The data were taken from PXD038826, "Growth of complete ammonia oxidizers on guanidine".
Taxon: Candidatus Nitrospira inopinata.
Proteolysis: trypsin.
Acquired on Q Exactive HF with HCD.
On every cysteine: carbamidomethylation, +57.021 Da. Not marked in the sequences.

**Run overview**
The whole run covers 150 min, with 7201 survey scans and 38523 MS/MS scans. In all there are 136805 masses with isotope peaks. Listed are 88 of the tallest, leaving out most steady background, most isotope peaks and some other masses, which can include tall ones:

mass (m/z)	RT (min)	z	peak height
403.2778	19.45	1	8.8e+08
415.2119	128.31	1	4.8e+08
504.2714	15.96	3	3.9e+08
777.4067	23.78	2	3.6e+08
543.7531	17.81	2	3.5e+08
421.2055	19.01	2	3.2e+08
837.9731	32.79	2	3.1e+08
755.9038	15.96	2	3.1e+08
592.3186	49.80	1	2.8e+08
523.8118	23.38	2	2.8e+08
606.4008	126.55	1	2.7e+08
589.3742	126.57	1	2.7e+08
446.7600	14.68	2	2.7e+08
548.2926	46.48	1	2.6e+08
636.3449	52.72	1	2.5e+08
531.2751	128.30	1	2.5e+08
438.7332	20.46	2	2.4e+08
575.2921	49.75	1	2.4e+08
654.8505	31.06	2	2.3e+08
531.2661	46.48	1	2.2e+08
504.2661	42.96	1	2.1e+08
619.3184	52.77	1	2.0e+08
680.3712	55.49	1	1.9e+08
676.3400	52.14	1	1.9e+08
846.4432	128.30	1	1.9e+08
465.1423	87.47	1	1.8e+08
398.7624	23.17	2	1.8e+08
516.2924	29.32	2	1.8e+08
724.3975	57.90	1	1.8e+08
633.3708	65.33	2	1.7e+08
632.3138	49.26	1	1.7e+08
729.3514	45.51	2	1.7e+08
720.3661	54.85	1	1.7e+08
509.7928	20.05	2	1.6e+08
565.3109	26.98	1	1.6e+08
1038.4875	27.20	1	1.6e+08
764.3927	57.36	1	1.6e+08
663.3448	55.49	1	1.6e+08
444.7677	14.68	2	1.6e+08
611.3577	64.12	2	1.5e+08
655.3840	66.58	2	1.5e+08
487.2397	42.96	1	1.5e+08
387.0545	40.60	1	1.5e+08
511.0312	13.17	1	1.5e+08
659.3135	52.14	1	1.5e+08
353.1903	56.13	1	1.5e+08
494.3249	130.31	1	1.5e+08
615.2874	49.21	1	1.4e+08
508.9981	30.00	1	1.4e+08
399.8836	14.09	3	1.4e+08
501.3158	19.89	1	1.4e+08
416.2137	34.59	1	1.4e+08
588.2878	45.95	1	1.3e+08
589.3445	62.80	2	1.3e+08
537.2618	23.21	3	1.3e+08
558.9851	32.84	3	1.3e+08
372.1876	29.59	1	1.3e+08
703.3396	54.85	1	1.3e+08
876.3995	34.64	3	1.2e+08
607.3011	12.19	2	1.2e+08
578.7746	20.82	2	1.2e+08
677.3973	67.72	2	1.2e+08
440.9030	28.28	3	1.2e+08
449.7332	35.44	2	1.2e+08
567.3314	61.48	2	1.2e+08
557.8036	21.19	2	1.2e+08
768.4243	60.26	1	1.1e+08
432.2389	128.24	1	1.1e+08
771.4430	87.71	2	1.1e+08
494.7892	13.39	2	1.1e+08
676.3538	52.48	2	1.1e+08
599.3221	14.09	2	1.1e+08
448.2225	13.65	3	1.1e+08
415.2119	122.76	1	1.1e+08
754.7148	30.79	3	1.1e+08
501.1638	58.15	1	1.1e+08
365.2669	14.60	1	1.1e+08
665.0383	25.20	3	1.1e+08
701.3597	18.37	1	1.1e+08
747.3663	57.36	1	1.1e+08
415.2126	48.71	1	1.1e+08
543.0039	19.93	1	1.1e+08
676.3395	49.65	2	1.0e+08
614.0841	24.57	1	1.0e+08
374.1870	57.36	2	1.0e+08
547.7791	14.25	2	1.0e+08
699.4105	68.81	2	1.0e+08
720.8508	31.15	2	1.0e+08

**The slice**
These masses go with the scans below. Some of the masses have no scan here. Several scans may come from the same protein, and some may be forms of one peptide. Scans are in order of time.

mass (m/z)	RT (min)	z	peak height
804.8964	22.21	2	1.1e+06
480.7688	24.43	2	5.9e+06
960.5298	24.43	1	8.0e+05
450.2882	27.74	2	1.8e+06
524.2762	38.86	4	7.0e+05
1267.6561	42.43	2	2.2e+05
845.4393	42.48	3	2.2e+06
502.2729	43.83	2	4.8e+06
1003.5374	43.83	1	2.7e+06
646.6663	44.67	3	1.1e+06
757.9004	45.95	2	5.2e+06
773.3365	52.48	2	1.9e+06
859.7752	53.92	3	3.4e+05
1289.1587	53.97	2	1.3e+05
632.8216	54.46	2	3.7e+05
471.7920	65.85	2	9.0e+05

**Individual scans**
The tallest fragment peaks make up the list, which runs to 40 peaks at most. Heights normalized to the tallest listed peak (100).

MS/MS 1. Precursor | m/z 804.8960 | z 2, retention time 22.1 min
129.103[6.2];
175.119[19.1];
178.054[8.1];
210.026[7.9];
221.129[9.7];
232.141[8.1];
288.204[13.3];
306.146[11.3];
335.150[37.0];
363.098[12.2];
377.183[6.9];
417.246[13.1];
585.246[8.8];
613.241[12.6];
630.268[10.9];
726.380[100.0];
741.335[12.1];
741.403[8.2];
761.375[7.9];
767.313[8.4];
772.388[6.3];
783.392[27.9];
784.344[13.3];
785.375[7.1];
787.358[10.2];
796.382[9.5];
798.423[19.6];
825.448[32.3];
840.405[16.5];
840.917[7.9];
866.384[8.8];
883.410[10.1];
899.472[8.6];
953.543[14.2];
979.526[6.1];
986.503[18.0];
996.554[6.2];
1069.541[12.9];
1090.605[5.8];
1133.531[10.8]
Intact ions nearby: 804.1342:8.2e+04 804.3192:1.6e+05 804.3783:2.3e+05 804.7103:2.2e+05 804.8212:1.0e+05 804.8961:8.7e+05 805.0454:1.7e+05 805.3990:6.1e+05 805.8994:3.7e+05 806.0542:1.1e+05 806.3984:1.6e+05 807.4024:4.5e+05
Proposed sequence: TFGAVM[+15.9949]STGPNAGQVR
Confidence: very high, 99%
Protein: CRISPR-associated protein Csd2 (NITINOP_2581, A0A0S4KSV4, Candidatus Nitrospira)
Fragment ions: 175.119 y1; 221.129 a2; 306.146 b3; 377.183 b4; 741.403 y7; 796.382 precursor-NH3^2+; 798.423 y8; 899.472 y9; 986.503 y10; 1069.541 y11-CH4SO; 1133.531 y11

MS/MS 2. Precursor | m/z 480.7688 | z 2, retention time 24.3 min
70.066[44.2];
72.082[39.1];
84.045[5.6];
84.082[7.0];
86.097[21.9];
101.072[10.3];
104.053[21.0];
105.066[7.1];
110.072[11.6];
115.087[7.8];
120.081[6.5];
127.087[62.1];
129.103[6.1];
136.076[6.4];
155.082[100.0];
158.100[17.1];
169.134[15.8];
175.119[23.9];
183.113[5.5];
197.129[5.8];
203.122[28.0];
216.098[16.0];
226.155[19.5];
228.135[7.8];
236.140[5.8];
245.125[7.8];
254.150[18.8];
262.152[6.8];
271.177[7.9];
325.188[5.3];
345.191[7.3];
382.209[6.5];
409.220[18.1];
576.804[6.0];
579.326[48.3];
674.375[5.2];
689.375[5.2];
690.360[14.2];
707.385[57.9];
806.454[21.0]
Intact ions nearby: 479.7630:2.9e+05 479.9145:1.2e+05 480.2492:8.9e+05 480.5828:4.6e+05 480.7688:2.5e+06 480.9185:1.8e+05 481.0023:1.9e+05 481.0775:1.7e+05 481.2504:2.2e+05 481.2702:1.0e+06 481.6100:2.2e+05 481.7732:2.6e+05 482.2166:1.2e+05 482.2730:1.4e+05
Proposed sequence: GPVQVAFSR
Confidence: very high, 99%
Protein: CRISPR-associated protein Csd2 (NITINOP_2581, A0A0S4KSV4, Candidatus Nitrospira)
Fragment ions: 70.066 immonium P; 72.082 immonium V; 84.045 immonium Q-NH3; 101.072 immonium Q; 120.081 immonium F; 127.087 a2; 155.082 b2; 169.134 int. PV-CO; 175.119 y1; 197.129 int. PV; 226.155 a3; 228.135 int. VQ; 236.140 b3-H2O; 245.125 y2-NH3; 254.150 b3; 262.152 y2; 325.188 int. PVQ; 345.191 y6-H2O^2+; 382.209 b4; 409.220 y3; 579.326 y5; 689.375 y6-H2O; 690.360 y6-NH3; 707.385 y6; 806.454 y7

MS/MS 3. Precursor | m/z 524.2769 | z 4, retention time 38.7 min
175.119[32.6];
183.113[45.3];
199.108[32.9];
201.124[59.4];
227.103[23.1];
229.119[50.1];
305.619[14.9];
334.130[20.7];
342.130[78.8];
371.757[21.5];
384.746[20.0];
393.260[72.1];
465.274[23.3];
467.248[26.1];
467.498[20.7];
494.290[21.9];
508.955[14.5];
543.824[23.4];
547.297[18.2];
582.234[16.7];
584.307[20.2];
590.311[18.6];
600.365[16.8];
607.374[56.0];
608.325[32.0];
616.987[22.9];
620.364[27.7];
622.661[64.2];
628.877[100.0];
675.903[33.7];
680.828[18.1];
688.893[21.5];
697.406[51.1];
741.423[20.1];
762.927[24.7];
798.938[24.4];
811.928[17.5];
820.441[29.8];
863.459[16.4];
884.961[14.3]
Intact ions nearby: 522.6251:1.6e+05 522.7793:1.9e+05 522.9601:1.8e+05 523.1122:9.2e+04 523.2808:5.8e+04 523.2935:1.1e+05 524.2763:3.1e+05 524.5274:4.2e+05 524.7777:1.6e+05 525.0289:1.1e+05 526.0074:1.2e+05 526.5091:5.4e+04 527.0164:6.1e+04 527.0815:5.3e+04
Proposed sequence: IDPEDMHGLVSDVAIK[+43.0058]RR
Confidence: high, 85%
Could also be: none of these [very low, 15%]
Protein: CRISPR-associated protein Csd2 (NITINOP_2581, A0A0S4KSV4, Candidatus Nitrospira)
Fragment ions: 175.119 y1; 199.108 int. PE-CO; 201.124 a2; 227.103 int. PE; 229.119 b2; 342.130 int. DPE; 384.746 y6-NH3^2+; 393.260 y6^2+; 465.274 y12^3+; 467.248 y16^4+; 467.498 y16^4+ M+1; 494.290 y8^2+; 508.955 y13^3+; 543.824 y9^2+; 547.297 y14^3+; 590.311 y15^3+; 600.365 y10^2+; 620.364 y11-NH3^2+; 622.661 y16^3+; 628.877 y11^2+; 688.893 y12-NH3^2+; 697.406 y12^2+; 762.927 y13^2+; 811.928 y14-NH3^2+; 820.441 y14^2+; 884.961 y15^2+

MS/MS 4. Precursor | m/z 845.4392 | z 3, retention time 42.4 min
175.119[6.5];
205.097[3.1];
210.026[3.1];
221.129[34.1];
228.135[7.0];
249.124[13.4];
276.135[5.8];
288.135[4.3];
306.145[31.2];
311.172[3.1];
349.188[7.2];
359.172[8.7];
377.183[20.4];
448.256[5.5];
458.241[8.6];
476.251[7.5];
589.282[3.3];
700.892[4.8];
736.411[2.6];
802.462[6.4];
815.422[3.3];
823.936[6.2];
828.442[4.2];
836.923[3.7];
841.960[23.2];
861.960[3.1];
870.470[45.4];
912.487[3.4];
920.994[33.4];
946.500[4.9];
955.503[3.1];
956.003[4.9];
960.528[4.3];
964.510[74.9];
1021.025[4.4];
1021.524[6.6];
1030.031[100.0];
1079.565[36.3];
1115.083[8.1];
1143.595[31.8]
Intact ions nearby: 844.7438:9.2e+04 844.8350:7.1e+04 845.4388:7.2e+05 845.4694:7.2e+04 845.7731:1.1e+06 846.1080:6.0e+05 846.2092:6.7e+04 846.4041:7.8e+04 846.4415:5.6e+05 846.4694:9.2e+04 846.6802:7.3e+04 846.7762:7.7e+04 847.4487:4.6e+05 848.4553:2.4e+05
Against scan 1, the neutral mass is about 925.52 Da heavier. Recurring here: that scan's b3, b4 and y1.
Proposed sequence: TFGAVMSTGPNAGQVRGPVQVAFSR
Confidence: very high, 99%
Protein: CRISPR-associated protein Csd2 (NITINOP_2581, A0A0S4KSV4, Candidatus Nitrospira)
Fragment ions: 175.119 y1; 205.097 int. FG; 221.129 a2; 228.135 int. QV; 249.124 b2; 276.135 int. FGA; 288.135 b3-H2O; 306.145 b3; 349.188 a4; 359.172 b4-H2O; 377.183 b4; 448.256 a5; 458.241 b5-H2O; 476.251 b5; 589.282 b6-H2O; 700.892 y13^2+; 736.411 y14^2+; 841.960 y16^2+; 861.960 y17-NH3^2+; 870.470 y17^2+; 912.487 y18-NH3^2+; 920.994 y18^2+; 955.503 y19-H2O^2+; 956.003 y19-NH3^2+; 960.528 y9; 964.510 y19^2+; 1021.025 y20-H2O^2+; 1021.524 y20-NH3^2+; 1030.031 y20^2+; 1079.565 y21^2+; 1115.083 y22^2+; 1143.595 y23^2+

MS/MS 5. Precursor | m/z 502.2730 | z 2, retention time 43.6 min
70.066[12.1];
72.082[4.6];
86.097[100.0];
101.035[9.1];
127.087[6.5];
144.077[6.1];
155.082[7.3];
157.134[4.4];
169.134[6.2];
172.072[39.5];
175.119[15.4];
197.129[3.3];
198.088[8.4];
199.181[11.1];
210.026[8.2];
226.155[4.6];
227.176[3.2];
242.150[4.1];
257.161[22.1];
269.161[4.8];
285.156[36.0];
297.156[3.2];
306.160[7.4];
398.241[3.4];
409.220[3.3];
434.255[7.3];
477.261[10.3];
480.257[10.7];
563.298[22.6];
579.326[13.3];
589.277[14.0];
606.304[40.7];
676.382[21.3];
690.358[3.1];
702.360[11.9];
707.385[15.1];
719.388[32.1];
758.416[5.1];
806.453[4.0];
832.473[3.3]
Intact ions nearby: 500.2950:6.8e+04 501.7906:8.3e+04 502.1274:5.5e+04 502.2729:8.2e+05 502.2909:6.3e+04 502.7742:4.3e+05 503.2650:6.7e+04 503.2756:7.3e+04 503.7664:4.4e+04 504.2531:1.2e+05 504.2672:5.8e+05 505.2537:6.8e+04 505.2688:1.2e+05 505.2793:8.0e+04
Relative to scan 2, the neutral mass is about 43.01 Da heavier. Recurring here: scan 2's y1, y3, y5, y6 and y7. Moved by the same mass: scan 2's b2 to 198.088, b3 to 297.156.
Proposed sequence: [+43.0058]-GPVQVAFSR
Confidence: high, 85%
Could also be: none of these [very low, 15%]
Protein: CRISPR-associated protein Csd2 (NITINOP_2581, A0A0S4KSV4, Candidatus Nitrospira)
Fragment ions: 70.066 immonium P; 72.082 immonium V; 101.035 b1; 175.119 y1; 198.088 b2; 269.161 a3; 297.156 b3; 409.220 y3; 480.257 y4; 579.326 y5; 690.358 y6-NH3; 707.385 y6; 806.453 y7

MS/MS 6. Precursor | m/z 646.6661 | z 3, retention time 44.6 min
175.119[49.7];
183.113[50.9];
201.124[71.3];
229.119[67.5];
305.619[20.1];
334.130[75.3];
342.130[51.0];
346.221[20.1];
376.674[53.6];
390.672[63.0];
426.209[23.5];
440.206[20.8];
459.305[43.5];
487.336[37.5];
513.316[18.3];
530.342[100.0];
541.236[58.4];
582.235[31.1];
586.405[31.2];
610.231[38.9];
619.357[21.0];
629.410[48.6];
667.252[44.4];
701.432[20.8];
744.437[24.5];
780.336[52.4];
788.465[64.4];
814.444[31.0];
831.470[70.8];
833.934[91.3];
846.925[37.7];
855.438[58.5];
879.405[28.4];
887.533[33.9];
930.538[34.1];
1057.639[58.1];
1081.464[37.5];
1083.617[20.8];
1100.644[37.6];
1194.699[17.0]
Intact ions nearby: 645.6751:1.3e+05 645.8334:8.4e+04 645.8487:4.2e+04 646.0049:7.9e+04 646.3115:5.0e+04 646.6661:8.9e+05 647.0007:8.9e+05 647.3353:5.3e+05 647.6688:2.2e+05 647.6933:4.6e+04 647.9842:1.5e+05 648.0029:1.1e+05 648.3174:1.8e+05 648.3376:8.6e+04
Compared with scan 3, this peptide measures about 156.10 Da lighter. Recurring here: scan 3's b2 and y1. Shifted by that mass, divided by the ion's charge: that scan's y12^2+ to 619.357 (y11^2+ here).
Proposed sequence: IDPEDMHGLVSDVAIK[+43.0058]R
Confidence: high, 90%
Protein: CRISPR-associated protein Csd2 (NITINOP_2581, A0A0S4KSV4, Candidatus Nitrospira)
Fragment ions: 175.119 y1; 201.124 a2; 229.119 b2; 342.130 int. DPE; 346.221 y2; 459.305 y3; 513.316 y4-NH3; 530.342 y4; 610.231 int. PEDMH; 619.357 y11^2+; 629.410 y5; 667.252 int. PEDMHG; 744.437 y6; 814.444 y7-NH3; 831.470 y7; 846.925 y15-NH3^2+; 855.438 y15^2+; 930.538 y8; 1083.617 y10-NH3; 1100.644 y10

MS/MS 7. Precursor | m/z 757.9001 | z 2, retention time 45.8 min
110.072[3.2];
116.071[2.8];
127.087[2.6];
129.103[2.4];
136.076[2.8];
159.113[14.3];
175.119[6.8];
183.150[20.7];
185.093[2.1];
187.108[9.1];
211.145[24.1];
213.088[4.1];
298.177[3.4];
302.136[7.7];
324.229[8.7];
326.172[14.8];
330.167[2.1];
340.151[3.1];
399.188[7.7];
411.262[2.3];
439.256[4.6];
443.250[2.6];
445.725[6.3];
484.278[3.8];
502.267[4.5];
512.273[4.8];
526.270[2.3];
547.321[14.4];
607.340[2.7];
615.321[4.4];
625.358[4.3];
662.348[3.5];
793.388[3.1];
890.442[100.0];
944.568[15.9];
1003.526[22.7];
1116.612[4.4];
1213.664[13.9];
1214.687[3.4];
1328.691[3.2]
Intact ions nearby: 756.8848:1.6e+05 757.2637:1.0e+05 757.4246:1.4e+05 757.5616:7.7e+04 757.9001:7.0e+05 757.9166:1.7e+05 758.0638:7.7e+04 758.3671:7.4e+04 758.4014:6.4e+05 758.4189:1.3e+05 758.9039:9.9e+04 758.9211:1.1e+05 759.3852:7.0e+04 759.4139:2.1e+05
Proposed sequence: SVDPILPMDASITR
Confidence: very high, 99%
Protein: CRISPR-associated protein Csd2 (NITINOP_2581, A0A0S4KSV4, Candidatus Nitrospira)
Fragment ions: 159.113 a2; 175.119 y1; 183.150 int. PI-CO; 185.093 int. DP-CO; 187.108 b2; 211.145 int. PI; 213.088 int. DP; 302.136 b3; 324.229 int. PIL; 326.172 int. DPI; 399.188 b4; 439.256 int. DPIL; 445.725 y8^2+; 484.278 a5; 502.267 y9^2+; 512.273 b5; 547.321 y5; 607.340 y11^2+; 625.358 b6; 662.348 y6; 793.388 y7; 890.442 y8; 1003.526 y9; 1116.612 y10; 1213.664 y11; 1328.691 y12

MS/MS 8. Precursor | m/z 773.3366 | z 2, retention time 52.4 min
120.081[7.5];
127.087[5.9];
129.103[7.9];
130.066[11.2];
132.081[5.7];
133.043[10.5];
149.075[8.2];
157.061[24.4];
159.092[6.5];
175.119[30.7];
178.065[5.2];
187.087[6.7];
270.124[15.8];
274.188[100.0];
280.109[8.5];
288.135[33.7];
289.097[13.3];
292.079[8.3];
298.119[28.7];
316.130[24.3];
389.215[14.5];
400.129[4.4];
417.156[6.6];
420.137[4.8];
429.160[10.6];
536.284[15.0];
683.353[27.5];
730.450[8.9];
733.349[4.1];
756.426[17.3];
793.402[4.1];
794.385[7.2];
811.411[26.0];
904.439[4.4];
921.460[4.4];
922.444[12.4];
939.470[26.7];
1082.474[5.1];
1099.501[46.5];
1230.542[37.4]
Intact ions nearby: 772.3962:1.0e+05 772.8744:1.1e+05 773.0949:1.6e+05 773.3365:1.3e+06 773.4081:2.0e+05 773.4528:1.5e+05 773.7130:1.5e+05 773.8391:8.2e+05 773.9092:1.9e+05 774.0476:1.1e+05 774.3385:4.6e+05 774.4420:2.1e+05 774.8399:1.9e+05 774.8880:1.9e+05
Proposed sequence: EWMCQQFFDVR
Confidence: very high, 99%
Protein: CRISPR-associated protein Csd2 (NITINOP_2581, A0A0S4KSV4, Candidatus Nitrospira)
Fragment ions: 120.081 immonium F; 133.043 immonium C(cam); 159.092 immonium W; 175.119 y1; 274.188 y2; 288.135 a2; 289.097 int. CQ; 292.079 int. MC; 298.119 b2-H2O; 316.130 b2; 389.215 y3; 417.156 int. CQQ; 420.137 int. MCQ; 429.160 b3-H2O; 536.284 y4; 683.353 y5; 793.402 y6-H2O; 794.385 y6-NH3; 811.411 y6; 921.460 y7-H2O; 922.444 y7-NH3; 939.470 y7; 1082.474 y8-NH3; 1099.501 y8; 1230.542 y9

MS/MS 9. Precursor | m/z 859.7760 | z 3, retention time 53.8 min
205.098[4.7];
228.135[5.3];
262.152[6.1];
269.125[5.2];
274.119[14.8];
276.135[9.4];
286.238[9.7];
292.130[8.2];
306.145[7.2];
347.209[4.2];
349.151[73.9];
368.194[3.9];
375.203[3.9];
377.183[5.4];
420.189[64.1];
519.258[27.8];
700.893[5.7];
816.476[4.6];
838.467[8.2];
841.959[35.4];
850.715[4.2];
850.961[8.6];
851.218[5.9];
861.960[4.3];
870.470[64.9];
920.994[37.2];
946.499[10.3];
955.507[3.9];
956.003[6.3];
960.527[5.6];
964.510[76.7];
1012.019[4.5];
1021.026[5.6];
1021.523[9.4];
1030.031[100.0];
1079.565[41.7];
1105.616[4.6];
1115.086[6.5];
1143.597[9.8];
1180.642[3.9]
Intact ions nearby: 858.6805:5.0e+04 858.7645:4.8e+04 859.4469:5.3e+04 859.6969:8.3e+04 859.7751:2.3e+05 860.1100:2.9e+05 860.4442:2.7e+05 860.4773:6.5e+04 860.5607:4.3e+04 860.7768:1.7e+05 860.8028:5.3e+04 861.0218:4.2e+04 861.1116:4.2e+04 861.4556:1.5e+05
Proposed sequence: [+43.0058]-TFGAVMSTGPNAGQVRGPVQVAFSR
Confidence: low, 40%
Could also be: none of these [low, 60%]
Protein: CRISPR-associated protein Csd2 (NITINOP_2581, A0A0S4KSV4, Candidatus Nitrospira), if the peptide is right
Fragment ions: 205.098 int. FG; 228.135 int. QV; 262.152 y2; 269.125 int. GPN; 274.119 b2-H2O; 276.135 int. FGA; 292.130 b2; 306.145 int. AFS; 349.151 b3; 375.203 int. FGAV; 420.189 b4; 519.258 b5; 700.893 y13^2+; 841.959 y16^2+; 861.960 y17-NH3^2+; 870.470 y17^2+; 920.994 y18^2+; 955.507 y19-H2O^2+; 956.003 y19-NH3^2+; 960.527 y9; 964.510 y19^2+; 1021.026 y20-H2O^2+; 1021.523 y20-NH3^2+; 1030.031 y20^2+; 1079.565 y21^2+; 1115.086 y22^2+; 1143.597 y23^2+

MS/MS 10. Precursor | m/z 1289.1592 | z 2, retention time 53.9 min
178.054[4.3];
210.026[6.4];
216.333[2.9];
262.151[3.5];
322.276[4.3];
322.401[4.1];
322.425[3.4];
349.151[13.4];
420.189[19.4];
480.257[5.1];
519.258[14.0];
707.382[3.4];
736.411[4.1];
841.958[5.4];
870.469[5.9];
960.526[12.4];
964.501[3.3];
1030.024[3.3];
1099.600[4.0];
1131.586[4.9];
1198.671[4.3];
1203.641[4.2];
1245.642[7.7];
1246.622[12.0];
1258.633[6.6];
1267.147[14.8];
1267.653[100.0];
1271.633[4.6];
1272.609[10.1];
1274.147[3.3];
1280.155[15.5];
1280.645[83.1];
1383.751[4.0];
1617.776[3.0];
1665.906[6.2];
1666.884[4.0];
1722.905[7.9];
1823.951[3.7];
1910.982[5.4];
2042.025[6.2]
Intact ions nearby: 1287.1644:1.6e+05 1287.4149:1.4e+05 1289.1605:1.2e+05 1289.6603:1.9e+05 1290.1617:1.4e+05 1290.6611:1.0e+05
Proposed sequence: [+43.0058]-TFGAVMSTGPNAGQVRGPVQVAFSR
Confidence: low, 40%
Could also be: none of these [low, 60%]
Protein: CRISPR-associated protein Csd2 (NITINOP_2581, A0A0S4KSV4, Candidatus Nitrospira), if the peptide is right
Fragment ions: 262.151 y2; 349.151 b3; 420.189 b4; 480.257 y4; 519.258 b5; 707.382 y6; 736.411 y14^2+; 841.958 y16^2+; 870.469 y17^2+; 960.526 y9; 964.501 y19^2+; 1030.024 y20^2+; 1099.600 y10-NH3; 1198.671 y11-NH3; 1280.155 precursor-H2O^2+; 1280.645 precursor-NH3^2+; 1383.751 y13-NH3; 1617.776 b16; 1722.905 y17-NH3; 1823.951 y18-NH3; 1910.982 y19-NH3; 2042.025 y20-NH3

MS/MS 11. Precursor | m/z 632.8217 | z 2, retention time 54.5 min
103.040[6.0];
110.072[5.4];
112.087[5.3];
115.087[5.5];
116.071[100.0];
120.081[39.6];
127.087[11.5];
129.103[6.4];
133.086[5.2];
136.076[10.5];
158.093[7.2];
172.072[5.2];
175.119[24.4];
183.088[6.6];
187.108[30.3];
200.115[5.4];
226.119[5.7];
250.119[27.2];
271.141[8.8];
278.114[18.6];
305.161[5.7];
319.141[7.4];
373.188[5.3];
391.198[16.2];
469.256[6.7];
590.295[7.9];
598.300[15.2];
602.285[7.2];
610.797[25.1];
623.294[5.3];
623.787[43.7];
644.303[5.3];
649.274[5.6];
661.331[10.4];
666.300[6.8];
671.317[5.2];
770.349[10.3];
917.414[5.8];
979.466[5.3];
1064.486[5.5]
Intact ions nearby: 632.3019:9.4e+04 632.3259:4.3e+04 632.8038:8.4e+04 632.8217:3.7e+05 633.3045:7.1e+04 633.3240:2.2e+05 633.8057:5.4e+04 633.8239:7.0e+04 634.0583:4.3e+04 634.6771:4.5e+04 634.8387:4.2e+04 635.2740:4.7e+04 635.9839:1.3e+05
Proposed sequence: NYIQAAFGNVAP
Confidence: very high, 99%
Protein: CRISPR-associated protein Csd2 (NITINOP_2581, A0A0S4KSV4, Candidatus Nitrospira)
Fragment ions: 116.071 y1; 120.081 immonium F; 136.076 immonium Y; 172.072 int. GN; 187.108 y2; 250.119 a2; 271.141 int. QAA; 278.114 b2; 319.141 int. FGN; 373.188 b3-H2O; 391.198 b3; 590.295 b5; 644.303 b6-NH3; 661.331 b6; 979.466 b9

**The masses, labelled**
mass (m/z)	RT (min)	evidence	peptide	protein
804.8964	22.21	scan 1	TFGAVM[+15.9949]STGPNAGQVR	CRISPR-associated protein Csd2 (A0A0S4KSV4)
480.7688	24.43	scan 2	GPVQVAFSR	CRISPR-associated protein Csd2 (A0A0S4KSV4)
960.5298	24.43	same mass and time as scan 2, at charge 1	GPVQVAFSR	CRISPR-associated protein Csd2 (A0A0S4KSV4)
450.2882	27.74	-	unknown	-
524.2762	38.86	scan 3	IDPEDMHGLVSDVAIK[+43.0058]RR	CRISPR-associated protein Csd2 (A0A0S4KSV4)
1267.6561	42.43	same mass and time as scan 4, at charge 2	TFGAVMSTGPNAGQVRGPVQVAFSR	CRISPR-associated protein Csd2 (A0A0S4KSV4)
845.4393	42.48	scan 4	TFGAVMSTGPNAGQVRGPVQVAFSR	CRISPR-associated protein Csd2 (A0A0S4KSV4)
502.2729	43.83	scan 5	[+43.0058]-GPVQVAFSR	CRISPR-associated protein Csd2 (A0A0S4KSV4)
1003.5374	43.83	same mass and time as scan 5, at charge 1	[+43.0058]-GPVQVAFSR	CRISPR-associated protein Csd2 (A0A0S4KSV4)
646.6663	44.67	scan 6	IDPEDMHGLVSDVAIK[+43.0058]R	CRISPR-associated protein Csd2 (A0A0S4KSV4)
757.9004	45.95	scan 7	SVDPILPMDASITR	CRISPR-associated protein Csd2 (A0A0S4KSV4)
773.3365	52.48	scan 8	EWMCQQFFDVR	CRISPR-associated protein Csd2 (A0A0S4KSV4)
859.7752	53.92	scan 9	[+43.0058]-TFGAVMSTGPNAGQVRGPVQVAFSR (only a guess)	CRISPR-associated protein Csd2 (A0A0S4KSV4), if the peptide is right
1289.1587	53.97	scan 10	[+43.0058]-TFGAVMSTGPNAGQVRGPVQVAFSR (only a guess)	CRISPR-associated protein Csd2 (A0A0S4KSV4), if the peptide is right
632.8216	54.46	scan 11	NYIQAAFGNVAP	CRISPR-associated protein Csd2 (A0A0S4KSV4)
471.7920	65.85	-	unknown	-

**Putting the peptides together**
- Scans 1, 2, 3, 4, 5, 6, 7, 8 and 11: 8 peptides of CRISPR-associated protein Csd2 (NITINOP_2581, A0A0S4KSV4, Candidatus Nitrospira). These scans cover residues 33-50, 53-64 and 104-153 of its 332 residues. Scans 9 and 10 may belong here too.